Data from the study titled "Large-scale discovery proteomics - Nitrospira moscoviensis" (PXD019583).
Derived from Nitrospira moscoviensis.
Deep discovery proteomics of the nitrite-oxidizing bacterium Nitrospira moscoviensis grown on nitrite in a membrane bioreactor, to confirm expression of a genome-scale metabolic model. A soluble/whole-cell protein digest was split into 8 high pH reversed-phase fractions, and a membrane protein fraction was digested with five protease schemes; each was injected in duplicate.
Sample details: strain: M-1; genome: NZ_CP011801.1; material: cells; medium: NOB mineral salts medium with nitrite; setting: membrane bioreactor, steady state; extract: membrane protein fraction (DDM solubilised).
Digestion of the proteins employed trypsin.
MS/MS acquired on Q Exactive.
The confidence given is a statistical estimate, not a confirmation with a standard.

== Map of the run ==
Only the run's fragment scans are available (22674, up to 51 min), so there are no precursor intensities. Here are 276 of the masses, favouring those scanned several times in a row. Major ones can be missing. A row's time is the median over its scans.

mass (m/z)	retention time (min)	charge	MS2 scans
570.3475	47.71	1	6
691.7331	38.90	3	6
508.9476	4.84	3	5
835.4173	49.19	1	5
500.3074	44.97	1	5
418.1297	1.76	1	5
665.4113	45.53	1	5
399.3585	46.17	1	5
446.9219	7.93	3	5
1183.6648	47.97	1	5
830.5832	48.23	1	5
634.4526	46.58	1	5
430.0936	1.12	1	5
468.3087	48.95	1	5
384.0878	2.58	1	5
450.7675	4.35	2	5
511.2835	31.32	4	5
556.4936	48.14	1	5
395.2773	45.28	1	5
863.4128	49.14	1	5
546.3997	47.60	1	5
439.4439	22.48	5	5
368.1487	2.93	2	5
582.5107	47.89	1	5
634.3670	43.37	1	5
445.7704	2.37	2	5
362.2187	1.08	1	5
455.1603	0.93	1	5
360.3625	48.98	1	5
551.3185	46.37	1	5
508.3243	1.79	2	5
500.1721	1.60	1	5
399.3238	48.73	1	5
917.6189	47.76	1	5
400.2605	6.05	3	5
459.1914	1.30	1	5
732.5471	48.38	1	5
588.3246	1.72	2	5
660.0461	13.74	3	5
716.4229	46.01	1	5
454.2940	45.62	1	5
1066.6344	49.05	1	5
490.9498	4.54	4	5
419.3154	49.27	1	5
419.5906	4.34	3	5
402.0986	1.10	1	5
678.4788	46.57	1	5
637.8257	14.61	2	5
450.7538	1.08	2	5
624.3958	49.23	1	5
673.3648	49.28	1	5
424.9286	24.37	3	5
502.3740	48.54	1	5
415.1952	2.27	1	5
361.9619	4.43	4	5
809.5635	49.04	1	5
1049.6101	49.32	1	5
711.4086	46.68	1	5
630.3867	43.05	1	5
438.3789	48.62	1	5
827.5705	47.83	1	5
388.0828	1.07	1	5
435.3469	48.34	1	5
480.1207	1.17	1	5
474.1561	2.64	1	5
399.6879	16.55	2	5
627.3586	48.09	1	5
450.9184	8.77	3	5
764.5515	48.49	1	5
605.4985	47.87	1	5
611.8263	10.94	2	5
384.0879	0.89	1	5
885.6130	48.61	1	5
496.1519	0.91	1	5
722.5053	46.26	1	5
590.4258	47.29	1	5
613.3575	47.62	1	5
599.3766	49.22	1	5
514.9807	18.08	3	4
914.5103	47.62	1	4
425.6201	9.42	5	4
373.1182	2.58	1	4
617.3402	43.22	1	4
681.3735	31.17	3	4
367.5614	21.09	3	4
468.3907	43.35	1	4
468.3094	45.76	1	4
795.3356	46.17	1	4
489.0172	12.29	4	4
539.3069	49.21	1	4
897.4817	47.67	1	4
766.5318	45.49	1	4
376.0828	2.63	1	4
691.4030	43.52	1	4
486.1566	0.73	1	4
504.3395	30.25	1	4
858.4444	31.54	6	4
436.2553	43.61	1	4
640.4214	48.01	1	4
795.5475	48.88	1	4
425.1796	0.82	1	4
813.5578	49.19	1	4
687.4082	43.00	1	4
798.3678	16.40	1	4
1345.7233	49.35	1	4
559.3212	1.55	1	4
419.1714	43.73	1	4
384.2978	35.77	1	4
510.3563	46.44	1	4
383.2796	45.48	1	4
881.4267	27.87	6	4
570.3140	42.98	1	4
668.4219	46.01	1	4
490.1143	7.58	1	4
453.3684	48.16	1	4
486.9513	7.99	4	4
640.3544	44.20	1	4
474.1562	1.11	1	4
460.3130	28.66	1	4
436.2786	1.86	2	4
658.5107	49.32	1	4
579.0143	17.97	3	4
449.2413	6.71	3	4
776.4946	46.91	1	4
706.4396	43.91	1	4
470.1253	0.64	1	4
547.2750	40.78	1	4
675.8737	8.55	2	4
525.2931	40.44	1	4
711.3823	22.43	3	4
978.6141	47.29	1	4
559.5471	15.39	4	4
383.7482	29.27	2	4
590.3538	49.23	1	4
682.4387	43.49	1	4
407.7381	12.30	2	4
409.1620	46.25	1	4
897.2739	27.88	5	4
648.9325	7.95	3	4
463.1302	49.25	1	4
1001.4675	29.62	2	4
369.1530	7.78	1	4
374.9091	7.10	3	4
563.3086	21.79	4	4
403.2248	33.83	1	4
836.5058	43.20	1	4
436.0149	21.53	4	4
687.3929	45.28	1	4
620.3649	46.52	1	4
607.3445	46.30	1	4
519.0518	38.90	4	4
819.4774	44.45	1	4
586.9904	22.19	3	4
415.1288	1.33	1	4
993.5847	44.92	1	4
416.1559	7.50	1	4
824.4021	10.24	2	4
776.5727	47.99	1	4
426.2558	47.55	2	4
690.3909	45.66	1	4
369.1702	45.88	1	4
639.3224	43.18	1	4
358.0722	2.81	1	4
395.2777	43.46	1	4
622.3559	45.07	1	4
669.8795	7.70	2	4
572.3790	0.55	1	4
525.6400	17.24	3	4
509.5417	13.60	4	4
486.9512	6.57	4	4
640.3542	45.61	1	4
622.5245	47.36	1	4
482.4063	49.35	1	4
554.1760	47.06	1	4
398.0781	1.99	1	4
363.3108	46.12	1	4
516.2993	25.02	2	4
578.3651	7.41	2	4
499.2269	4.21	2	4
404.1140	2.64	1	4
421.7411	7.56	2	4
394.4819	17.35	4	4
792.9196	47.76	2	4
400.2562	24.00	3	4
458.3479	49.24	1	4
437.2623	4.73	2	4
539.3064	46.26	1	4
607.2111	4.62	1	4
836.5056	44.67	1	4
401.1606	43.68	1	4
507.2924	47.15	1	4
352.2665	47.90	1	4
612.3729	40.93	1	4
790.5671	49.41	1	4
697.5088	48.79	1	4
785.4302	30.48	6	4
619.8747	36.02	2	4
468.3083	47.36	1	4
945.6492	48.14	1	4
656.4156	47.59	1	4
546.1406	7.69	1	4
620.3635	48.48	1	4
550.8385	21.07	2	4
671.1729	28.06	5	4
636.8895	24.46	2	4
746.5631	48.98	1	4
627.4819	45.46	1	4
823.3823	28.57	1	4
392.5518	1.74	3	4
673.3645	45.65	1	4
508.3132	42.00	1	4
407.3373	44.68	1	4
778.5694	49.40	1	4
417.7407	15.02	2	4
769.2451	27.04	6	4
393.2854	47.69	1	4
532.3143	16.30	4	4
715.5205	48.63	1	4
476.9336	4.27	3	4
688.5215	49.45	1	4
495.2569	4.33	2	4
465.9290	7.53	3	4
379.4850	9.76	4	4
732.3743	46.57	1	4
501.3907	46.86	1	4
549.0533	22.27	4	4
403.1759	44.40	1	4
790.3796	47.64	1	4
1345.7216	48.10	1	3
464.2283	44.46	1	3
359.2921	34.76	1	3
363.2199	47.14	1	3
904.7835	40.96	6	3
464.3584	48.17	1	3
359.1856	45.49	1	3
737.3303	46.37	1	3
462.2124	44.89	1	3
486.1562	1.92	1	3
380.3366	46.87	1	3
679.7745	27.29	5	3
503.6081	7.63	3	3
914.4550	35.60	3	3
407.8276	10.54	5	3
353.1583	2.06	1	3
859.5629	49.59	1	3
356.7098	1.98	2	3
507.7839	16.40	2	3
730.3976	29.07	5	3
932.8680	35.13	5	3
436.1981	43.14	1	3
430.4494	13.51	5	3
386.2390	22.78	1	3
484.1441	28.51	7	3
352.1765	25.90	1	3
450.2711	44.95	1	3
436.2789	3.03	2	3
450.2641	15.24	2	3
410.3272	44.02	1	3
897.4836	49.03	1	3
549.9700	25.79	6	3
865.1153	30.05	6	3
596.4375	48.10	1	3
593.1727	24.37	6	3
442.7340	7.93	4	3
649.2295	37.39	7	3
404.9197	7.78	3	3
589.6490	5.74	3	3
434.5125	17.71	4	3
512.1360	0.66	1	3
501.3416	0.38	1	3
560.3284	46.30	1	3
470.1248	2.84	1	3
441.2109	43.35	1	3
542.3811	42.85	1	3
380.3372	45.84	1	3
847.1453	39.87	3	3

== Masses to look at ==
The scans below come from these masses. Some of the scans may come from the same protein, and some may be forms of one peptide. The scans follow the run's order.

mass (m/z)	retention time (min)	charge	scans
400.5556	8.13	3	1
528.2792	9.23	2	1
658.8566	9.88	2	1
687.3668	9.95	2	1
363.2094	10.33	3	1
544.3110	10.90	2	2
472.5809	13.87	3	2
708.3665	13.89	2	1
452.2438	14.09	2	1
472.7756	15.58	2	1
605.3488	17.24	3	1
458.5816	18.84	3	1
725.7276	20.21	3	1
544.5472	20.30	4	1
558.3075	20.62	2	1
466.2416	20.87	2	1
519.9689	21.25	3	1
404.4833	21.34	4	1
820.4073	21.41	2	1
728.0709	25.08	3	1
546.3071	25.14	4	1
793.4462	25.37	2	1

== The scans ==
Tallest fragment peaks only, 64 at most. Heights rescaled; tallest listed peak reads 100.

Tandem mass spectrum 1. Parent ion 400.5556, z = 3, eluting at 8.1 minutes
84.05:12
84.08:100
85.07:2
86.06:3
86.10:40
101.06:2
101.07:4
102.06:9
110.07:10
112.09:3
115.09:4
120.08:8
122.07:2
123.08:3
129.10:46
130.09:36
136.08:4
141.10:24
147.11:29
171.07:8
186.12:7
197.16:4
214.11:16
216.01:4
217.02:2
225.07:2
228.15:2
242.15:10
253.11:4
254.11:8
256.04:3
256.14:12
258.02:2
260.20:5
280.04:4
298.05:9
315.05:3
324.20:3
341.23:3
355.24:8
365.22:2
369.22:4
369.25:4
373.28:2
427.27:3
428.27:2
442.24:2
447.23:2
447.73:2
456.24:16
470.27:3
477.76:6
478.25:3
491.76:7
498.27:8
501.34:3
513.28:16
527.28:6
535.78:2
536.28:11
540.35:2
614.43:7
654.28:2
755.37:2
Fragment ions:
- y1+ +K, 147.11
- b2+ +[+27.9949]-AR, 256.14
- b3+ +L, 369.22
- b4+ +E, 498.27
- b6+ +QE, 755.37
- b7++ +R, 456.24
- b8++ +A, 491.76
- b9++ +A, 527.28
- y1-H2O+, 129.10
- y1-NH3+, 130.09
- y4-NH3+, 428.27
- b7-H2O++, 447.23
- b7-NH3++, 447.73
- a2+, 228.15
- a3+, 341.23
- a4+, 470.27
- imm. E-H2O, 84.05
- imm. K-NH3, 84.08
- imm. L/I, 86.10
- imm. Q, 101.07
- imm. E, 102.06
- imm. R-NH3, 112.09
Call: [+27.9949]-ARLEQERAAK
Estimated probability: 0.45
Other contenders: none found
From: OmpA-like domain-containing protein (NITMOv2_2507, A0A0K2GD97), if the peptide is right

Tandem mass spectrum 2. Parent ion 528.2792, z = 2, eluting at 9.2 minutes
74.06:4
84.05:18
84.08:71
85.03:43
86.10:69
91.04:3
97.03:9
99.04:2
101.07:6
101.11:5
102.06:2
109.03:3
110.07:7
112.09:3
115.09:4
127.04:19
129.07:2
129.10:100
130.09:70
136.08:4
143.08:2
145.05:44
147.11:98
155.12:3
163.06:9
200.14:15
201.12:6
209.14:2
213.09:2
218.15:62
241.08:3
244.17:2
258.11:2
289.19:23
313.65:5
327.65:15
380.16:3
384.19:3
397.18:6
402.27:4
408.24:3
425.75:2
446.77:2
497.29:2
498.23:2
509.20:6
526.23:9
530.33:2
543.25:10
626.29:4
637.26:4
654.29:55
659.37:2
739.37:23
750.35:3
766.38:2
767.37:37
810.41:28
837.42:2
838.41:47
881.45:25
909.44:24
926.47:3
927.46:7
Fragment ions:
- y1+ +K, 147.11
- y2+ +A, 218.15
- y3+ +A, 289.19
- y4+ +L, 402.27
- y5+ +Q, 530.33
- y6+ +E, 659.37
- y7++ +R, 408.24
- b2+ +[-17.0265]-QE, 241.08
- b3+ +R, 397.18
- b4+ +E, 526.23
- b5+ +Q, 654.29
- b5++, 327.65
- b6+ +L, 767.37
- b6++, 384.19
- b7+ +A, 838.41
- b8+ +A, 909.44
- y1-H2O+, 129.10
- y1-NH3+, 130.09
- y2-H2O+, 200.14
- y2-NH3+, 201.12
- b3-NH3+, 380.16
- b4-NH3+, 509.20
- b5-NH3+, 637.26
- b6-NH3+, 750.35
- a1+, 84.05
- a2+, 213.09
- a4+, 498.23
- a5+, 626.29
- a6+, 739.37
- a7+, 810.41
- a8+, 881.45
- int. AA-CO, 115.09
- int. AA, 143.08
- int. EQ, 258.11
- int. EREQ, 543.25
- imm. K-NH3, 84.08
- imm. L/I, 86.10
- imm. Q, 101.07
- imm. K, 101.11
- imm. E, 102.06
- imm. R-NH3, 112.09
Call: [-17.0265]-QEREQLAAK
Estimated probability: 0.99
Other contenders: none found
From: OmpA-like domain-containing protein (NITMOv2_2507, A0A0K2GD97)

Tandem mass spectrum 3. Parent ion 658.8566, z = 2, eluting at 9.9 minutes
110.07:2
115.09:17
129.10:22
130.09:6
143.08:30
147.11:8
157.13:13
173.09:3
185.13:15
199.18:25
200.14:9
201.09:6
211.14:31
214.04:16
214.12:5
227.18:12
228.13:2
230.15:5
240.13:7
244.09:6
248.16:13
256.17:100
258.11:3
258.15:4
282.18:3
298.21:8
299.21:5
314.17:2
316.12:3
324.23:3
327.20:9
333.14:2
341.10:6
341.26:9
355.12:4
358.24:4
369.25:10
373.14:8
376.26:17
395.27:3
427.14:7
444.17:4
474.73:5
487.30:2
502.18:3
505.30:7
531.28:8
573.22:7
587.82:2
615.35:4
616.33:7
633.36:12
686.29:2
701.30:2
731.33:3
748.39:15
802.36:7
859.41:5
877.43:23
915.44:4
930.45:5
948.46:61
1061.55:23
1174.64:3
Fragment ions:
- y1+ +K, 147.11
- y2+ +T, 248.16
- y3+ +K, 376.26
- y4+ +E, 505.30
- y5+ +Q, 633.36
- y6+ +D, 748.39
- y7+ +E, 877.43
- y8+ +A, 948.46
- y8++, 474.73
- y9+ +L, 1061.55
- y9++, 531.28
- y10+ +L, 1174.64
- y10++, 587.82
- b2+ +AA, 143.08
- b3+ +L, 256.17
- b4+ +L, 369.25
- y1-H2O+, 129.10
- y1-NH3+, 130.09
- y2-H2O+, 230.15
- y3-H2O+, 358.24
- y5-H2O+, 615.35
- y5-NH3+, 616.33
- y7-H2O+, 859.41
- y8-H2O+, 930.45
- a2+, 115.09
- a4+, 341.26
- int. AL-CO, 157.13
- int. AE-CO, 173.09
- int. AL, 185.13
- int. LL-CO, 199.18
- int. AE, 201.09
- int. LL, 227.18
- int. EK-H2O, 240.13
- int. DQ, 244.09
- int. QE, 258.11
- int. EK, 258.15
- int. ALL, 298.21
- int. LAE, 314.17
- int. AED, 316.12
- int. EDQ-H2O, 355.12
- int. EDQ, 373.14
- int. AEDQ, 444.17
- int. EDQE, 502.18
Call: AALLAEDQEKTK
Estimated probability: 0.99
Other contenders: none found
From: OmpA-like domain-containing protein (NITMOv2_2507, A0A0K2GD97)

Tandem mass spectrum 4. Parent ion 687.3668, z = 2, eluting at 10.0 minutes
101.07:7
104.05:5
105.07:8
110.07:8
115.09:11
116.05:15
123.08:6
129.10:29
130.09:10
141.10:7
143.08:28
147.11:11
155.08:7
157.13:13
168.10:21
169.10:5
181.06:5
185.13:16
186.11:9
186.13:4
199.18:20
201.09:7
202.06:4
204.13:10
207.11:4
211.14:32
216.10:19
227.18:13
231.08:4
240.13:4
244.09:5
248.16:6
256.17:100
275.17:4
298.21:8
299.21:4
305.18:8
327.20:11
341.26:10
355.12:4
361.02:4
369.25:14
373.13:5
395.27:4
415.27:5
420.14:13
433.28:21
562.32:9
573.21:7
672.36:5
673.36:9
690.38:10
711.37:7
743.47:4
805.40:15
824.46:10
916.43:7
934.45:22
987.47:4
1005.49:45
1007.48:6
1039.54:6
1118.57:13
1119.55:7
Compared with scan 3, this peptide measures about 57.02 Da heavier. The peaks in common include scan 3's b2+, b3+, b4+, y1+ and y2+. Moved by the same mass: scan 3's y3+ to 433.28, y4+ to 562.32, y5+ to 690.38, y6+ to 805.40, y7+ to 934.45.
Fragment ions:
- y1+ +K, 147.11
- y2+ +T, 248.16
- y3+ +K[+57.0215], 433.28
- y4+ +E, 562.32
- y5+ +Q, 690.38
- y6+ +D, 805.40
- y7+ +E, 934.45
- y8+ +A, 1005.49
- y9+ +L, 1118.57
- b2+ +AA, 143.08
- b3+ +L, 256.17
- b4+ +L, 369.25
- y1-H2O+, 129.10
- y1-NH3+, 130.09
- y3-H2O+, 415.27
- y5-H2O+, 672.36
- y5-NH3+, 673.36
- y7-H2O+, 916.43
- y8-H2O+, 987.47
- a2+, 115.09
- a4+, 341.26
- int. AL-CO, 157.13
- int. AL, 185.13
- int. LL-CO, 199.18
- int. AE, 201.09
- int. DQ-CO, 216.10
- int. LL, 227.18
- int. DQ, 244.09
- int. ALL, 298.21
- int. EDQ-H2O, 355.12
- int. EDQ, 373.13
- imm. Q, 101.07
Call: AALLAEDQEK[+57.0215]TK
Estimated probability: 0.70
Other contenders: none found
From: OmpA-like domain-containing protein (NITMOv2_2507, A0A0K2GD97), if the peptide is right

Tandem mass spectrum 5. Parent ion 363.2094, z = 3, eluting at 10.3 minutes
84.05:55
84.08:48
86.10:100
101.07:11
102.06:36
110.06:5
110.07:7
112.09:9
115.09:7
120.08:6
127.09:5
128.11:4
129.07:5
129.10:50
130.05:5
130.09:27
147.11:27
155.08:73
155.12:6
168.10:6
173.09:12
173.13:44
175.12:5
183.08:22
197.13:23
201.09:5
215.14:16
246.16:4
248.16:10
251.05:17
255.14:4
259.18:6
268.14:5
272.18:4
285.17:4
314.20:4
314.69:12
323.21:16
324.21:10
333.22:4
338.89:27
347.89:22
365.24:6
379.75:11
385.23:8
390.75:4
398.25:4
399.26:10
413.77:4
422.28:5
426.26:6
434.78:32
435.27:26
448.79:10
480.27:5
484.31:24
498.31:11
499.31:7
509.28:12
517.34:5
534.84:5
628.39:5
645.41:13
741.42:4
Fragment ions:
- y1+ +K, 147.11
- y2+ +T, 248.16
- y4+ +RL, 517.34
- y4++, 259.18
- y5+ +Q, 645.41
- y5++, 323.21
- y6++ +I, 379.75
- b2+ +EA, 201.09
- y1-H2O+, 129.10
- y1-NH3+, 130.09
- y5-H2O++, 314.20
- y5-NH3++, 314.69
- b2-H2O+, 183.08
- a1+, 102.06
- a2+, 173.09
- int. IQR, 398.25
- imm. E-H2O, 84.05
- imm. K-NH3, 84.08
- imm. L/I, 86.10
- imm. Q, 101.07
- imm. R-NH3, 112.09
Call: EAEIQRLTK
Estimated probability: 0.99
Other contenders: none found
From: OmpA-like domain-containing protein (NITMOv2_2507, A0A0K2GD97)

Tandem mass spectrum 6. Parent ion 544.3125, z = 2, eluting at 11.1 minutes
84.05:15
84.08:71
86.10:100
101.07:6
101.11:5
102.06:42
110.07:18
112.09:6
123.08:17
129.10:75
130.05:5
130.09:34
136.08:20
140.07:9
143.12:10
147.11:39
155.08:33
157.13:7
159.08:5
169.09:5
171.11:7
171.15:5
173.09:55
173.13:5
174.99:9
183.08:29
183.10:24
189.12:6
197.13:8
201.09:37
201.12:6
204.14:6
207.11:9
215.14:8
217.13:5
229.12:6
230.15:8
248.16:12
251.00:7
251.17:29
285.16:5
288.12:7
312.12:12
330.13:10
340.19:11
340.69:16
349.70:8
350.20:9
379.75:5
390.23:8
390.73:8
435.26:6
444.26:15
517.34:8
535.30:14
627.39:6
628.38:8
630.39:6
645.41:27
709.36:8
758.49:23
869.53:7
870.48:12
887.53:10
Same neutral mass as scan 5, in a different charge state. Recurring here: scan 5's b2+, y1+, y2+, y4+, y5+ and y6++.
Fragment ions:
- y1+ +K, 147.11
- y2+ +T, 248.16
- y4+ +RL, 517.34
- y5+ +Q, 645.41
- y6+ +I, 758.49
- y6++, 379.75
- y7+ +E, 887.53
- b2+ +EA, 201.09
- b3+ +E, 330.13
- y1-H2O+, 129.10
- y1-NH3+, 130.09
- y2-H2O+, 230.15
- y5-H2O+, 627.39
- y5-NH3+, 628.38
- y7-H2O++, 435.26
- b2-H2O+, 183.08
- b3-H2O+, 312.12
- b6-H2O+, 709.36
- a1+, 102.06
- a2+, 173.09
- precursor-H2O++, 535.30
- int. LT-H2O, 197.13
- int. LT, 215.14
- int. QR, 285.16
- imm. E-H2O, 84.05
- imm. K-NH3, 84.08
- imm. L/I, 86.10
- imm. Q, 101.07
- imm. K, 101.11
- imm. R-NH3, 112.09
Call: EAEIQRLTK
Estimated probability: 0.99
Other contenders: none found
From: OmpA-like domain-containing protein (NITMOv2_2507, A0A0K2GD97)

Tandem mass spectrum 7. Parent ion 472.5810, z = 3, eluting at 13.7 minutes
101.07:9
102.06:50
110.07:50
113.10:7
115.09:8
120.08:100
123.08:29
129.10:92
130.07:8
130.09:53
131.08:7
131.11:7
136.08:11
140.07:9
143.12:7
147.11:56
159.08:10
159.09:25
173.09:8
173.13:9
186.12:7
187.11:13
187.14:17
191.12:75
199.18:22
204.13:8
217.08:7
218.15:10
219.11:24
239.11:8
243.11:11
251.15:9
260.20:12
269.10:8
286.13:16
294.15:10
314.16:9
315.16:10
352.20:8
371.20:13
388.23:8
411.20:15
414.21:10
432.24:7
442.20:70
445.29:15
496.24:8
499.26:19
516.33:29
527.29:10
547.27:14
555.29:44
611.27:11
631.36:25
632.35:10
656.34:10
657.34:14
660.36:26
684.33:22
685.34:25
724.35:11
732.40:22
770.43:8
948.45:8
Fragment ions:
- y1+ +K, 147.11
- y2+ +A, 218.15
- y4+ +AR, 445.29
- y5+ +A, 516.33
- y6+ +D, 631.36
- y7+ +T, 732.40
- b4+, 442.20
- b5+ +L, 555.29
- b6+ +E, 684.33
- y1-H2O+, 129.10
- y1-NH3+, 130.09
- b2-NH3+, 239.11
- a4+, 414.21
- a5+, 527.29
- a6+, 656.34
- imm. E, 102.06
Call: [+27.9949]-RAGELETDAARAK
Estimated probability: 0.80
Other contenders: none found
From: OmpA-like domain-containing protein (NITMOv2_2507, A0A0K2GD97), if the peptide is right

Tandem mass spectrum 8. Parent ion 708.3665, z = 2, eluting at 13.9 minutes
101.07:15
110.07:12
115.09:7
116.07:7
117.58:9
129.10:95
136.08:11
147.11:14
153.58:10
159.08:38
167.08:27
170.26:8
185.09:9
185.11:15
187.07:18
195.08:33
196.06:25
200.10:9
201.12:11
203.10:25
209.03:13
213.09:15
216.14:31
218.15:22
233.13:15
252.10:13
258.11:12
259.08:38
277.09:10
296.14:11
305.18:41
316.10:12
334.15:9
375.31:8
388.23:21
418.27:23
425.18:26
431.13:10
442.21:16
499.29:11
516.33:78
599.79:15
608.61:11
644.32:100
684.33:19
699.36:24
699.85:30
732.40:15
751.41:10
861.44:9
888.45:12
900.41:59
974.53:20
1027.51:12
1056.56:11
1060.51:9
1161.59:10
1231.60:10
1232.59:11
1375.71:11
Fragment ions:
- y1+ +K, 147.11
- y2+ +A, 218.15
- y5+ +AAR, 516.33
- y7+ +TD, 732.40
- y8+ +E, 861.44
- y9+ +L, 974.53
- y12+ +AGE, 1231.60
- b1+ +[+27.9949]-R, 185.11
- b4+ +AGE, 442.21
- b6+ +LE, 684.33
- b8+ +TD, 900.41
- b11++ +AAR, 599.79
- y1-H2O+, 129.10
- y2-NH3+, 201.12
- y5-NH3+, 499.29
- b3-NH3+, 296.14
- b4-NH3+, 425.18
- precursor-H2O++, 699.36
- precursor-NH3++, 699.85
- int. AGE, 258.11
Call: [+27.9949]-RAGELETDAARAK
Estimated probability: 0.90
Other contenders: none found
From: OmpA-like domain-containing protein (NITMOv2_2507, A0A0K2GD97)

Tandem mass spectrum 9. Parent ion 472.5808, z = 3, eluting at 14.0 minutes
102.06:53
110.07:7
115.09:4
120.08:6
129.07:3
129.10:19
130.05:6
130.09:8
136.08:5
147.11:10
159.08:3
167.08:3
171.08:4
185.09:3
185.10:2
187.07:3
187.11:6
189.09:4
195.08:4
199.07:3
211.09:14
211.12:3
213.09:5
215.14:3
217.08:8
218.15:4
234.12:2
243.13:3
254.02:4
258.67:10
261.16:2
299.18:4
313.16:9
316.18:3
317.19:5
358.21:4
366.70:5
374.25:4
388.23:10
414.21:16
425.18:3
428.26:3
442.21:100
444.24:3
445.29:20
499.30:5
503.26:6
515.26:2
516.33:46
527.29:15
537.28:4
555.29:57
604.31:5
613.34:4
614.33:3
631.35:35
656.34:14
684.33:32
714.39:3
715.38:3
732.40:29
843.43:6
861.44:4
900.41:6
Same neutral mass as scan 8, in a different charge state and at about the same time. Recurring here: scan 8's b4+, b6+, b8+, y1+, y2+, y5+, y7+ and y8+.
Fragment ions:
- y1+ +K, 147.11
- y2+ +A, 218.15
- y3+ +R, 374.25
- y4+ +A, 445.29
- y5+ +A, 516.33
- y5++, 258.67
- y6+ +D, 631.35
- y6++, 316.18
- y7+ +T, 732.40
- y7++, 366.70
- y8+ +E, 861.44
- b1+ +[+27.9949]-R, 185.10
- b3+ +AG, 313.16
- b4+ +E, 442.21
- b5+ +L, 555.29
- b6+ +E, 684.33
- b8+ +TD, 900.41
- y1-H2O+, 129.10
- y1-NH3+, 130.09
- y4-NH3+, 428.26
- y5-NH3+, 499.30
- y6-H2O+, 613.34
- y6-NH3+, 614.33
- y7-H2O+, 714.39
- y7-NH3+, 715.38
- y8-H2O+, 843.43
- b4-NH3+, 425.18
- b5-H2O+, 537.28
- a4+, 414.21
- a5+, 527.29
- a6+, 656.34
- int. AG, 129.07
- int. GE-CO, 159.08
- int. GE, 187.07
- int. TD-CO, 189.09
- int. TD-H2O, 199.07
- int. EL-CO, 215.14
- int. TD, 217.08
- int. EL, 243.13
- int. AAR, 299.18
- imm. E, 102.06
Call: [+27.9949]-RAGELETDAARAK
Estimated probability: 0.85
Other contenders: none found
From: OmpA-like domain-containing protein (NITMOv2_2507, A0A0K2GD97)

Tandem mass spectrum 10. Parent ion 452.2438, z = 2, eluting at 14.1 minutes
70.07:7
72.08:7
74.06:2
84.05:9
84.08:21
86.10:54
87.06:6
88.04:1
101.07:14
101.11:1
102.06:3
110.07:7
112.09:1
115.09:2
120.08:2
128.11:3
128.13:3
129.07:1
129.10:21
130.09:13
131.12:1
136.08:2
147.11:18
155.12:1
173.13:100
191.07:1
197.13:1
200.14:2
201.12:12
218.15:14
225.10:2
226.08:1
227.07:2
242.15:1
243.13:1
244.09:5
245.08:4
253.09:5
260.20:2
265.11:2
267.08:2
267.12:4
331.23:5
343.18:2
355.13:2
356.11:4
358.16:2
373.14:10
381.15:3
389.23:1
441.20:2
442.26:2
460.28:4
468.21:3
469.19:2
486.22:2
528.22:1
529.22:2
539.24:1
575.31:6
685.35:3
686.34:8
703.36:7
Fragment ions:
- y1+ +K, 147.11
- y2+ +A, 218.15
- y3+ +I, 331.23
- y4+ +E, 460.28
- y5+ +D, 575.31
- y6+ +Q, 703.36
- b2+ +SL, 201.12
- b6+, 686.34
- y1-H2O+, 129.10
- y1-NH3+, 130.09
- y2-H2O+, 200.14
- y4-H2O+, 442.26
- y6-H2O+, 685.35
- y6-H2O++, 343.18
- a2+, 173.13
- int. DE-H2O, 227.07
- int. LQ, 242.15
- int. EI, 243.13
- int. QD, 244.09
- int. DE, 245.08
- int. QDE-H2O, 355.13
- int. DEI, 358.16
- int. QDE, 373.14
- int. LQDE, 486.22
- imm. E-H2O, 84.05
- imm. K-NH3, 84.08
- imm. L/I, 86.10
- imm. D, 88.04
- imm. Q, 101.07
- imm. K, 101.11
- imm. E, 102.06
Call: SLQDEIAK
Estimated probability: 0.99
Other contenders: none found
From: OmpA-like domain-containing protein (NITMOv2_2507, A0A0K2GD97)

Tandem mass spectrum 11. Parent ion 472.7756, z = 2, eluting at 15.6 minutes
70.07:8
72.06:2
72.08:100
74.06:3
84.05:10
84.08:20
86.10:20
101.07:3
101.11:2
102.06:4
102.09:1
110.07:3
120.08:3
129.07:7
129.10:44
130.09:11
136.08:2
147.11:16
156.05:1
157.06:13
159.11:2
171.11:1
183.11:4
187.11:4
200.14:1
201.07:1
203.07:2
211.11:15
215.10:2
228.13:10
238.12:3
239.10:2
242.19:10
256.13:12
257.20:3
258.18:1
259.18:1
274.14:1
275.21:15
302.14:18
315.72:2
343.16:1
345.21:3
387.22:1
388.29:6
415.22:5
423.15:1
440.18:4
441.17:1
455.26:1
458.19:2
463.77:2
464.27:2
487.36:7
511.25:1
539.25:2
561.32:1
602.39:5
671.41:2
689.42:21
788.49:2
Fragment ions:
- y1+ +K, 147.11
- y2+ +K, 275.21
- y3+ +L, 388.29
- y4+ +V, 487.36
- y5+ +D, 602.39
- y6+ +S, 689.42
- y6++, 345.21
- y7+ +V, 788.49
- b1+ +[+27.9949]-Q, 157.06
- b2+ +V, 256.13
- b3+ +S, 343.16
- b4+ +D, 458.19
- y1-H2O+, 129.10
- y1-NH3+, 130.09
- y2-H2O+, 257.20
- y2-NH3+, 258.18
- y6-H2O+, 671.41
- b2-H2O+, 238.12
- b2-NH3+, 239.10
- b4-H2O+, 440.18
- b5-H2O+, 539.25
- a1+, 129.07
- a2+, 228.13
- precursor-H2O++, 463.77
- precursor-NH3++, 464.27
- int. VS-CO, 159.11
- int. VS, 187.11
- int. SD, 203.07
- int. DV, 215.10
- int. LK, 242.19
- int. VSD, 302.14
- int. SDVL, 415.22
- imm. V, 72.08
- imm. Q-NH3, 84.05
- imm. K-NH3, 84.08
- imm. L/I, 86.10
- imm. Q, 101.07
- imm. K, 101.11
Call: [+27.9949]-QVSDVLKK
Estimated probability: 0.85
Other contenders: none found
From: OmpA-like domain-containing protein (NITMOv2_2507, A0A0K2GD97)

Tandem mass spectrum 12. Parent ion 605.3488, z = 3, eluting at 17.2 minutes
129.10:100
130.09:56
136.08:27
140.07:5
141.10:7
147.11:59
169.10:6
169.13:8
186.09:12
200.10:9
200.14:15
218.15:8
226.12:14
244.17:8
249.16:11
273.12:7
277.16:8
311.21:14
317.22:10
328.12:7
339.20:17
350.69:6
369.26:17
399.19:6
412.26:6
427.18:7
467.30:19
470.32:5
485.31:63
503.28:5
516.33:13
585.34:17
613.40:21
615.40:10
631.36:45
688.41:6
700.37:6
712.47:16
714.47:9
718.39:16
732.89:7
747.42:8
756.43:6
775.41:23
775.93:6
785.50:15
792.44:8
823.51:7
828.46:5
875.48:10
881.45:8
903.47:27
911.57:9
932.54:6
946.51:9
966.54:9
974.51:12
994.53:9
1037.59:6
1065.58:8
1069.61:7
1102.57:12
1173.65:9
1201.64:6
Fragment ions:
- y1+ +K, 147.11
- y3+ +GL, 317.22
- y5+ +PA, 485.31
- y6+ +K, 613.40
- y7+ +V, 712.47
- y9+ +AQ, 911.57
- b3+ +RVL, 369.26
- b4+ +F, 516.33
- b5+ +D, 631.36
- b6+ +S, 718.39
- b7+ +G, 775.41
- b8+ +Q, 903.47
- b9+ +A, 974.51
- b10+ +Q, 1102.57
- b11+ +V, 1201.64
- y1-H2O+, 129.10
- y1-NH3+, 130.09
- y8-NH3+, 823.51
- y8-NH3++, 412.26
- b6-H2O+, 700.37
- b6-H2O++, 350.69
- a7+, 747.42
- a8+, 875.48
- a9+, 946.51
- a11+, 1173.65
- int. PA-CO, 141.10
- int. PA, 169.10
- int. GQ, 186.09
- int. QA, 200.10
- int. PAG, 226.12
- int. SGQ, 273.12
- int. PAGL, 339.20
Call: RVLFDSGQAQVKPAGLK
Estimated probability: 0.99
Other contenders: none found
From: OmpA-like domain-containing protein (NITMOv2_2507, A0A0K2GD97)

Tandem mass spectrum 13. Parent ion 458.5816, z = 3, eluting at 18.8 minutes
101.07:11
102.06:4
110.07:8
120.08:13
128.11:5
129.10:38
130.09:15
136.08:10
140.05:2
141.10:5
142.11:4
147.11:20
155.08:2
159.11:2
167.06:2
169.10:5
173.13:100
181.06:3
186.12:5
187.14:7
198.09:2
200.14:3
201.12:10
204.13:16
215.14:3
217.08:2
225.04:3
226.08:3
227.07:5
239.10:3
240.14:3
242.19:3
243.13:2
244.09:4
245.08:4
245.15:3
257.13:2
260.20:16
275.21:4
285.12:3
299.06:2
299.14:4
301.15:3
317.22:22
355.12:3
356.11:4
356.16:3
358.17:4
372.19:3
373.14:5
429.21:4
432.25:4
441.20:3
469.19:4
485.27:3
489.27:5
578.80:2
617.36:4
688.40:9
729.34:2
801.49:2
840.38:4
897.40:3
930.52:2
Against scan 10, the neutral mass is about 470.25 Da heavier. The peaks in common include that scan's b2+ and y1+. Shifted by that mass: that scan's y2+ to 688.40 (y6+ here), y3+ to 801.49 (y7+ here), y4+ to 930.52 (y8+ here).
Fragment ions:
- y1+ +K, 147.11
- y2+ +I, 260.20
- y3+ +D[+57.0215], 432.25
- y4+ +G, 489.27
- y5+ +K, 617.36
- y6+ +A, 688.40
- y7+ +I, 801.49
- y8+ +E, 930.52
- b2+ +SL, 201.12
- y1-H2O+, 129.10
- y1-NH3+, 130.09
- y2-H2O+, 242.19
- y10-NH3++, 578.80
- a2+, 173.13
- int. KG, 186.12
- int. AK, 200.14
- int. EI-CO, 215.14
- int. DE-CO, 217.08
- int. DE-H2O, 227.07
- int. EI, 243.13
- int. QD, 244.09
- int. DE, 245.08
- int. QDE-H2O, 355.12
- int. QDE, 373.14
- int. AKGD[+57.0215], 429.21
- imm. Q, 101.07
- imm. E, 102.06
Call: SLQDEIAKGD[+57.0215]IK
Estimated probability: 0.60
Other contenders: SLQDEIAK[+57.0215]GDIK (confidence 0.10)
From: OmpA-like domain-containing protein (NITMOv2_2507, A0A0K2GD97), if the peptide is right

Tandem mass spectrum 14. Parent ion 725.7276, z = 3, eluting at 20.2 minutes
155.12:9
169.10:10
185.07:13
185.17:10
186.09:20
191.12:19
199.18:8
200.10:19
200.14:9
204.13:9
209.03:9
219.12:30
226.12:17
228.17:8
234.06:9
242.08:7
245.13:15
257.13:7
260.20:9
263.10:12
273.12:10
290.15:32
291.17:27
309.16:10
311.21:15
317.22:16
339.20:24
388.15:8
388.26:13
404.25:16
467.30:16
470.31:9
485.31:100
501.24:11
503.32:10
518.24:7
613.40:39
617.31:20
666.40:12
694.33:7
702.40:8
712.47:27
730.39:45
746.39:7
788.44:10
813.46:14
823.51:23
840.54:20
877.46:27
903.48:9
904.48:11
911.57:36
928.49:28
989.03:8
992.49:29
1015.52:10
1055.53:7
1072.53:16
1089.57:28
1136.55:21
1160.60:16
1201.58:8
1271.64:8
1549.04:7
Compared with scan 12, this peptide measures about 361.14 Da heavier. Recurring here: that scan's y3+, y5+, y6+, y7+ and y9+. Shifted by that mass: scan 12's b3+ to 730.39 (b6+ here), b4+ to 877.46 (b7+ here), b5+ to 992.49 (b8+ here), b7+ to 1136.55 (b10+ here).
Fragment ions:
- y2+ +LK, 260.20
- y3+ +G, 317.22
- y4+ +A, 388.26
- y5+ +P, 485.31
- y6+ +K, 613.40
- y7+ +V, 712.47
- y8+ +Q, 840.54
- y9+ +A, 911.57
- b4+, 518.24
- b5+ +V, 617.31
- b5++, 309.16
- b6+ +L, 730.39
- b7+ +F, 877.46
- b8+ +D, 992.49
- b10+ +SG, 1136.55
- y8-NH3+, 823.51
- b6-CH4SO+, 666.40
- b7-CH4SO+, 813.46
- b8-CH4SO+, 928.49
- b9-CH4SO+, 1015.52
- b12-CH4SO+, 1271.64
- a2+, 219.12
- int. PA, 169.10
- int. GQ, 186.09
- int. QA, 200.10
- int. PAG, 226.12
- int. VK, 228.17
- int. GQA, 257.13
- int. FD, 263.10
- int. SGQ, 273.12
- int. PAGL, 339.20
- int. DSGQ, 388.15
Call: M[+15.9949]VDRVLFDSGQAQVKPAGLK
Estimated probability: 0.99
Other contenders: none found
From: OmpA-like domain-containing protein (NITMOv2_2507, A0A0K2GD97)

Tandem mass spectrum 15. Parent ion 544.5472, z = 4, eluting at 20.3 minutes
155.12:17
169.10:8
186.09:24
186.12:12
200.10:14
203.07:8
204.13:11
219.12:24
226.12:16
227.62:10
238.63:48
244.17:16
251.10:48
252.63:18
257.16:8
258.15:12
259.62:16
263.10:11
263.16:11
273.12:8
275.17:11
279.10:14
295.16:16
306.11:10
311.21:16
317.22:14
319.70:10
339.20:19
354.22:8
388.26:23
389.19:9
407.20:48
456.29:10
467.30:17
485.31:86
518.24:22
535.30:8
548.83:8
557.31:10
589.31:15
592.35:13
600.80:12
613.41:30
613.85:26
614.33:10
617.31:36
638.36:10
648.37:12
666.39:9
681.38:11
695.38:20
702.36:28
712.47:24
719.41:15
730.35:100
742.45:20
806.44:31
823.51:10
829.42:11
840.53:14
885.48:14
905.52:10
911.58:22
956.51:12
Same neutral mass as scan 14, in a different charge state and at about the same time. Recurring here: that scan's b5+, y3+, y4+, y5+, y6+, y7+, y8+ and y9+.
Fragment ions:
- y3+ +GLK, 317.22
- y4+ +A, 388.26
- y5+ +P, 485.31
- y6+ +K, 613.41
- y7+ +V, 712.47
- y8+ +Q, 840.53
- y9+ +A, 911.58
- y9++, 456.29
- y11++ +GQ, 548.83
- y12++ +S, 592.35
- b4+, 518.24
- b4++, 259.62
- b5+ +V, 617.31
- y8-NH3+, 823.51
- y18-NH3++, 956.51
- b6-CH4SO+, 666.39
- a2+, 219.12
- a5+, 589.31
- int. PAG, 226.12
- int. SGQ, 273.12
- int. PAGL, 339.20
- int. KPAG, 354.22
Call: M[+15.9949]VDRVLFDSGQAQVKPAGLK
Estimated probability: 0.98
Other contenders: none found
From: OmpA-like domain-containing protein (NITMOv2_2507, A0A0K2GD97)

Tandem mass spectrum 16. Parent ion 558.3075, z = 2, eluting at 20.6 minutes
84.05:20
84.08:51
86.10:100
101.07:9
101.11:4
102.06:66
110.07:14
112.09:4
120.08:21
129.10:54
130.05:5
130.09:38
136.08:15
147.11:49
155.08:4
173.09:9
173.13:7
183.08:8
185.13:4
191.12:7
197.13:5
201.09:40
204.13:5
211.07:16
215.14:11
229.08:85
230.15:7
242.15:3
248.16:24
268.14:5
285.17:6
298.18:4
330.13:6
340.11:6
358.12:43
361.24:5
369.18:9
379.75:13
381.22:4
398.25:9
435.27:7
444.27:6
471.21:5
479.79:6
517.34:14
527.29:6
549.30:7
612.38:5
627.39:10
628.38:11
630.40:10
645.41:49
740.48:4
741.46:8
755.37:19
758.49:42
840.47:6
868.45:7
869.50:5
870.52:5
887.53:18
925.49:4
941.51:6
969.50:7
Against scan 6, the neutral mass is about 27.99 Da heavier. The peaks in common include that scan's y1+, y2+, y4+, y5+, y6+, y6++ and y7+. Shifted by that mass: that scan's b2+ to 229.08, b3+ to 358.12.
Fragment ions:
- y1+ +K, 147.11
- y2+ +T, 248.16
- y3+ +L, 361.24
- y4+ +R, 517.34
- y5+ +Q, 645.41
- y6+ +I, 758.49
- y6++, 379.75
- y7+ +E, 887.53
- y7++, 444.27
- y8++ +A, 479.79
- b2+ +[+27.9949]-EA, 229.08
- b3+ +E, 358.12
- b4+ +I, 471.21
- b6+ +QR, 755.37
- b7+ +L, 868.45
- b8+ +T, 969.50
- y1-H2O+, 129.10
- y1-NH3+, 130.09
- y2-H2O+, 230.15
- y5-H2O+, 627.39
- y5-NH3+, 628.38
- y6-H2O+, 740.48
- y6-NH3+, 741.46
- y7-H2O++, 435.27
- b2-H2O+, 211.07
- b3-H2O+, 340.11
- b6-H2O++, 369.18
- a1+, 130.05
- a2+, 201.09
- a3+, 330.13
- a8+, 941.51
- precursor-H2O++, 549.30
- int. LT-H2O, 197.13
- int. LT, 215.14
- int. IQ, 242.15
- int. QR, 285.17
- int. IQR, 398.25
- int. EIQR, 527.29
- imm. E-H2O, 84.05
- imm. K-NH3, 84.08
- imm. L/I, 86.10
- imm. Q, 101.07
- imm. K, 101.11
- imm. E, 102.06
- imm. R-NH3, 112.09
Call: [+27.9949]-EAEIQRLTK
Estimated probability: 0.90
Other contenders: none found
From: OmpA-like domain-containing protein (NITMOv2_2507, A0A0K2GD97)

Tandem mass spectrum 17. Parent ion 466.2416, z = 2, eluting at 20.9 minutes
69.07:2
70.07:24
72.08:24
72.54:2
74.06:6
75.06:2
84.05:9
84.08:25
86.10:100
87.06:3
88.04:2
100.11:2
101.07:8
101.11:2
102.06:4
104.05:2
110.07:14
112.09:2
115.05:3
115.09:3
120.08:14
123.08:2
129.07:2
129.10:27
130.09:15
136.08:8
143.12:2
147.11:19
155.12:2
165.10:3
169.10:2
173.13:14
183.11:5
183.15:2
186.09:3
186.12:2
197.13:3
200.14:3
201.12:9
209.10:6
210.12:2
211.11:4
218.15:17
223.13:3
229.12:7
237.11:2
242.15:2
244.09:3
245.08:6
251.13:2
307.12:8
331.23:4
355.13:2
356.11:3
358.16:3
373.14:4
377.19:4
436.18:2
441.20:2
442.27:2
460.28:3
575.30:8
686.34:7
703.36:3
Relative to scan 10, this peptide measures about 28.00 Da heavier. Recurring here: scan 10's y1+, y2+, y3+, y4+, y5+ and y6+. Moved by the same mass: that scan's b2+ to 229.12.
Fragment ions:
- y1+ +K, 147.11
- y2+ +A, 218.15
- y3+ +I, 331.23
- y4+ +E, 460.28
- y5+ +D, 575.30
- y6+ +Q, 703.36
- b2+ +[+27.9949]-SL, 229.12
- y1-H2O+, 129.10
- y1-NH3+, 130.09
- y2-H2O+, 200.14
- y4-H2O+, 442.27
- y6-NH3+, 686.34
- b2-H2O+, 211.11
- a1+, 88.04
- a2+, 201.12
- int. LQ, 242.15
- int. QD, 244.09
- int. DE, 245.08
- int. QDE-H2O, 355.13
- int. DEI, 358.16
- int. QDE, 373.14
- imm. E-H2O, 84.05
- imm. K-NH3, 84.08
- imm. L/I, 86.10
- imm. Q, 101.07
- imm. K, 101.11
- imm. E, 102.06
Call: [+27.9949]-SLQDEIAK
Estimated probability: 0.90
Other contenders: none found
From: OmpA-like domain-containing protein (NITMOv2_2507, A0A0K2GD97)

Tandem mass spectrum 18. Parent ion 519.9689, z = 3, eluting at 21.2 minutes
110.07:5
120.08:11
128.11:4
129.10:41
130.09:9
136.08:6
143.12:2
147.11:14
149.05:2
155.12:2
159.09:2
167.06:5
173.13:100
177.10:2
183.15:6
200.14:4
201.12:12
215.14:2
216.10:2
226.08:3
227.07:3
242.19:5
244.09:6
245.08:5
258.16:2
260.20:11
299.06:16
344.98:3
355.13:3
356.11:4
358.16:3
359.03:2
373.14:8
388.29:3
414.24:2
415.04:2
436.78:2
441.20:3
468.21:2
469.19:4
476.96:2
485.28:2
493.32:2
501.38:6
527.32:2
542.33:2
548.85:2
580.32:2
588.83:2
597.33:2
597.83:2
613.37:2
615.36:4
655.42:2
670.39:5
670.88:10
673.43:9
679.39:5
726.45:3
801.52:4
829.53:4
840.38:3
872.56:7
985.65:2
Relative to scan 10, the neutral mass is about 654.41 Da heavier. Shared peaks include scan 10's b2+ and y1+. Shifted by that mass: scan 10's y2+ to 872.56 (y8+ here).
Fragment ions:
- y1+ +K, 147.11
- y2+ +L, 260.20
- y3+ +K, 388.29
- y4+ +I, 501.38
- y6+ +GD, 673.43
- y7+ +K, 801.52
- y8+ +A, 872.56
- y8++, 436.78
- y9++ +I, 493.32
- y11++ +DE, 615.36
- y12++ +Q, 679.39
- b2+ +SL, 201.12
- y1-H2O+, 129.10
- y1-NH3+, 130.09
- y2-H2O+, 242.19
- y6-H2O+, 655.42
- y12-H2O++, 670.39
- y12-NH3++, 670.88
- a2+, 173.13
- int. AK, 200.14
- int. QD-CO, 216.10
- int. DE-H2O, 227.07
- int. QD, 244.09
- int. DE, 245.08
- int. QDE-H2O, 355.13
- int. DEI, 358.16
- int. QDE, 373.14
- int. KGDI, 414.24
Call: SLQDEIAKGDIKLK
Estimated probability: 0.99
Other contenders: none found
From: OmpA-like domain-containing protein (NITMOv2_2507, A0A0K2GD97)

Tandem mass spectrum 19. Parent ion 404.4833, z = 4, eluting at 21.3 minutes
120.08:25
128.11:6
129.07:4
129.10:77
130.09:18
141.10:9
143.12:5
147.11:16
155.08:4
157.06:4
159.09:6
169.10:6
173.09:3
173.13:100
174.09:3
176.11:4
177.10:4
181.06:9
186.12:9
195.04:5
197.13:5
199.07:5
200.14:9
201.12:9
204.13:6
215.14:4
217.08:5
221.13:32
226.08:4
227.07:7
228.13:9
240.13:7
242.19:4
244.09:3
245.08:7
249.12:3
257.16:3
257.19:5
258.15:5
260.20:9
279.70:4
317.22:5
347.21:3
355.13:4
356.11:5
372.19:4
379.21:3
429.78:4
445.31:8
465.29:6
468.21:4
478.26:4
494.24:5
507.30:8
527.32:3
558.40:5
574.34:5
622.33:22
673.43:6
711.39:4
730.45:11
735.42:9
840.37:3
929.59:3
Fragment ions: nothing assigned
Call: not identified

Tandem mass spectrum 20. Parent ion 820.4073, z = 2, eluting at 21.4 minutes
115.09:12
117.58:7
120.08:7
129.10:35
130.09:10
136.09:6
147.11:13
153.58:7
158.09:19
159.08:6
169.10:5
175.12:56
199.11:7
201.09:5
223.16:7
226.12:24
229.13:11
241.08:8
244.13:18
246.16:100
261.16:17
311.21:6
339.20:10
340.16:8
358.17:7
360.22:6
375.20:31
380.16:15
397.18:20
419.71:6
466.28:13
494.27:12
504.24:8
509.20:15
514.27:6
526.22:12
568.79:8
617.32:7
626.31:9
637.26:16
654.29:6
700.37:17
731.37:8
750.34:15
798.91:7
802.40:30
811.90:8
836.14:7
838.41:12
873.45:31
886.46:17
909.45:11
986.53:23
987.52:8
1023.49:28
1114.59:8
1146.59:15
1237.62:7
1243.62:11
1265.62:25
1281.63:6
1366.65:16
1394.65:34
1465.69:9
Fragment ions:
- y1+ +R, 175.12
- y2+ +A, 246.16
- y3+ +E, 375.20
- y4+ +E, 504.24
- y5+ +L, 617.32
- y6+ +N, 731.37
- y7+ +A, 802.40
- y8+ +A, 873.45
- y9+ +L, 986.53
- y10+ +Q, 1114.59
- y11+ +E, 1243.62
- y12++ +R, 700.37
- b2+ +[-17.0265]-QE, 241.08
- b3+ +R, 397.18
- b4+ +E, 526.22
- b5+ +Q, 654.29
- b7+ +LA, 838.41
- b7++, 419.71
- b8+ +A, 909.45
- b9+ +N, 1023.49
- b10++ +L, 568.79
- b11+ +E, 1265.62
- b12+ +E, 1394.65
- b13+ +A, 1465.69
- y1-NH3+, 158.09
- y2-NH3+, 229.13
- y3-NH3+, 358.17
- b3-NH3+, 380.16
- b4-NH3+, 509.20
- b5-NH3+, 637.26
- b6-NH3+, 750.34
- a11+, 1237.62
- a12+, 1366.65
- precursor-NH3++, 811.90
- int. EA, 201.09
Call: [-17.0265]-QEREQLAANLEEAR
Estimated probability: 0.99
Other contenders: none found
From: OmpA-like domain-containing protein (NITMOv2_2507, A0A0K2GD97)

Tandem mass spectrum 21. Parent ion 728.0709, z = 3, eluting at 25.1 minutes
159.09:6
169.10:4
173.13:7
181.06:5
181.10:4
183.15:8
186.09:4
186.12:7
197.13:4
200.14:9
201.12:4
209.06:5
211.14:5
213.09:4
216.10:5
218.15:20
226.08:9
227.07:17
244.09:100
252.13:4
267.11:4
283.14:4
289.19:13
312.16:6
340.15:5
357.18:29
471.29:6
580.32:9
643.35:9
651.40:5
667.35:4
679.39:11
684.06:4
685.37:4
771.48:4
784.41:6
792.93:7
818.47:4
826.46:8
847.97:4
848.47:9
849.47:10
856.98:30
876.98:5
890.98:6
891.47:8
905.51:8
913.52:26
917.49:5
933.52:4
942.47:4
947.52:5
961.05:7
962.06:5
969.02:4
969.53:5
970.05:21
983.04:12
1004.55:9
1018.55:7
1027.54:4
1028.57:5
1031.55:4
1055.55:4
Fragment ions:
- y2+ +AK, 218.15
- y3+ +A, 289.19
- y7+, 771.48
- y12++, 643.35
- y16++, 856.98
- y17++ +I, 913.52
- y18++ +L, 970.05
- b2+ +DQ, 244.09
- b3+ +L, 357.18
- b14++, 784.41
- b16++ +NV, 890.98
- b17++ +I, 947.52
- b18++ +A, 983.04
- b19++ +A, 1018.55
- y2-H2O+, 200.14
- y2-NH3+, 201.12
- y16-H2O++, 847.97
- y18-H2O++, 961.05
- b2-H2O+, 226.08
- b2-NH3+, 227.07
- b3-NH3+, 340.15
- a2+, 216.10
Call: DQLIGTLRQEAADRNVIAAK
Estimated probability: 0.99
Other contenders: none found
From: OmpA-like domain-containing protein (NITMOv2_2507, A0A0K2GD97)

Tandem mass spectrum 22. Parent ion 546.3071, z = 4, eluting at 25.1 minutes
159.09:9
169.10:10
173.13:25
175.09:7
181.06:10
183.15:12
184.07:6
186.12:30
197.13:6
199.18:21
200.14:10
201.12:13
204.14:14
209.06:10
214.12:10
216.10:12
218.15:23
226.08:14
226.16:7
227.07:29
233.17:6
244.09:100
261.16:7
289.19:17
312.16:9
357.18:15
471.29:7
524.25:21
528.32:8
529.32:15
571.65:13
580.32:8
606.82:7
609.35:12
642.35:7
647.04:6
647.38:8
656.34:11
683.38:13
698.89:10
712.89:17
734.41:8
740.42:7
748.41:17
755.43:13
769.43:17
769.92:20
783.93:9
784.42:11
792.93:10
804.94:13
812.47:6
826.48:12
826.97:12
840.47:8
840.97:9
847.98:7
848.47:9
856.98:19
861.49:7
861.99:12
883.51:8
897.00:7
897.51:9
Same neutral mass as scan 21, in a different charge state and at about the same time. Recurring here: scan 21's b2+, b3+, y2+, y3+ and y16++.
Fragment ions:
- y2+ +AK, 218.15
- y3+ +A, 289.19
- y16++, 856.98
- y16+++, 571.65
- y17+++ +I, 609.35
- y18+++ +L, 647.04
- b2+ +DQ, 244.09
- b3+ +L, 357.18
- b8+, 897.51
- y2-H2O+, 200.14
- y2-NH3+, 201.12
- y13-NH3++, 712.89
- y14-NH3++, 769.43
- y16-NH3++, 848.47
- b2-H2O+, 226.08
- b2-NH3+, 227.07
- a2+, 216.10
- int. NV-CO, 186.12
- int. NV, 214.12
- y18+++ 13C, 647.38
- y14-NH3++ 13C, 769.92
Call: DQLIGTLRQEAADRNVIAAK
Estimated probability: 0.90
Other contenders: none found
From: OmpA-like domain-containing protein (NITMOv2_2507, A0A0K2GD97)

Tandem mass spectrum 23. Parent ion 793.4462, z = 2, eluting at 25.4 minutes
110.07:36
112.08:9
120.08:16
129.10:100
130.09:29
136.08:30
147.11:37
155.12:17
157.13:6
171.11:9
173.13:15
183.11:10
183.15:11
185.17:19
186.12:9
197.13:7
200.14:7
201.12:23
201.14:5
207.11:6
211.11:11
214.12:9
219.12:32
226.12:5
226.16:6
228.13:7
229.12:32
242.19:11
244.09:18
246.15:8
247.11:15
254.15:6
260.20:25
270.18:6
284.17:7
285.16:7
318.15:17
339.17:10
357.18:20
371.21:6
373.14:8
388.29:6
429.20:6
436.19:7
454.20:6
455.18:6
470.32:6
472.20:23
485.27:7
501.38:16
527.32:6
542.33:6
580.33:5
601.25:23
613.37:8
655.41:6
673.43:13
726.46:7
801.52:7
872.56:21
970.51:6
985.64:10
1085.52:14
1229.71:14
Relative to scan 18, this peptide measures about 27.99 Da heavier. Recurring here: scan 18's y1+, y2+, y3+, y4+, y6+, y7+ and y8+. Moved by the same mass: that scan's b2+ to 229.12.
Fragment ions:
- y1+ +K, 147.11
- y2+ +L, 260.20
- y3+ +K, 388.29
- y4+ +I, 501.38
- y6+ +GD, 673.43
- y7+ +K, 801.52
- y8+ +A, 872.56
- y9+ +I, 985.64
- y11+ +DE, 1229.71
- b2+ +[+27.9949]-SL, 229.12
- b3+ +Q, 357.18
- b4+ +D, 472.20
- b5+ +E, 601.25
- b10+, 1085.52
- y1-H2O+, 129.10
- y1-NH3+, 130.09
- y2-H2O+, 242.19
- y6-H2O+, 655.41
- b2-H2O+, 211.11
- b3-H2O+, 339.17
- b4-H2O+, 454.20
- b4-NH3+, 455.18
- a2+, 201.12
- int. QDE, 373.14
- int. DEIA, 429.20
Call: [+27.9949]-SLQDEIAKGDIKLK
Estimated probability: 0.85
Other contenders: none found
From: OmpA-like domain-containing protein (NITMOv2_2507, A0A0K2GD97)

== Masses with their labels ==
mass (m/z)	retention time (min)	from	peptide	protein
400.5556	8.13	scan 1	[+27.9949]-ARLEQERAAK (only a guess)	OmpA-like domain-containing protein (A0A0K2GD97), if the peptide is right
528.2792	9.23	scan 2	[-17.0265]-QEREQLAAK	OmpA-like domain-containing protein (A0A0K2GD97)
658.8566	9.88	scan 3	AALLAEDQEKTK	OmpA-like domain-containing protein (A0A0K2GD97)
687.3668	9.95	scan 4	AALLAEDQEK[+57.0215]TK (uncertain)	OmpA-like domain-containing protein (A0A0K2GD97), if the peptide is right
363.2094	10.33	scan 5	EAEIQRLTK	OmpA-like domain-containing protein (A0A0K2GD97)
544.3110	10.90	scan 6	EAEIQRLTK	OmpA-like domain-containing protein (A0A0K2GD97)
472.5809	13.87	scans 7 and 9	[+27.9949]-RAGELETDAARAK	OmpA-like domain-containing protein (A0A0K2GD97)
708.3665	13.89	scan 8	[+27.9949]-RAGELETDAARAK	OmpA-like domain-containing protein (A0A0K2GD97)
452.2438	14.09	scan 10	SLQDEIAK	OmpA-like domain-containing protein (A0A0K2GD97)
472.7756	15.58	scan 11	[+27.9949]-QVSDVLKK	OmpA-like domain-containing protein (A0A0K2GD97)
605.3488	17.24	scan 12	RVLFDSGQAQVKPAGLK	OmpA-like domain-containing protein (A0A0K2GD97)
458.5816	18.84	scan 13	SLQDEIAKGD[+57.0215]IK (uncertain)	OmpA-like domain-containing protein (A0A0K2GD97), if the peptide is right
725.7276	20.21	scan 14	M[+15.9949]VDRVLFDSGQAQVKPAGLK	OmpA-like domain-containing protein (A0A0K2GD97)
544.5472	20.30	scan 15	M[+15.9949]VDRVLFDSGQAQVKPAGLK	OmpA-like domain-containing protein (A0A0K2GD97)
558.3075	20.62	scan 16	[+27.9949]-EAEIQRLTK	OmpA-like domain-containing protein (A0A0K2GD97)
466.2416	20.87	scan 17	[+27.9949]-SLQDEIAK	OmpA-like domain-containing protein (A0A0K2GD97)
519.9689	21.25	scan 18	SLQDEIAKGDIKLK	OmpA-like domain-containing protein (A0A0K2GD97)
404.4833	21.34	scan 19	not assigned	-
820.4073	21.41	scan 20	[-17.0265]-QEREQLAANLEEAR	OmpA-like domain-containing protein (A0A0K2GD97)
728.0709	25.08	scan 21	DQLIGTLRQEAADRNVIAAK	OmpA-like domain-containing protein (A0A0K2GD97)
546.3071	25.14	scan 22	DQLIGTLRQEAADRNVIAAK	OmpA-like domain-containing protein (A0A0K2GD97)
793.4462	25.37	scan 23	[+27.9949]-SLQDEIAKGDIKLK	OmpA-like domain-containing protein (A0A0K2GD97)

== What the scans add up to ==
- Scans 2, 3, 5, 6, 8, 9, 10, 11, 12, 14, 15, 16, 17, 18, 20, 21, 22 and 23: 11 peptides of OmpA-like domain-containing protein (NITMOv2_2507, A0A0K2GD97). These scans cover residues 221-233, 243-274, 296-304, 313-326, 347-355, 363-376, 386-405 and 409-416 of its 513 residues. Scans 1, 4, 7 and 13 may belong here too.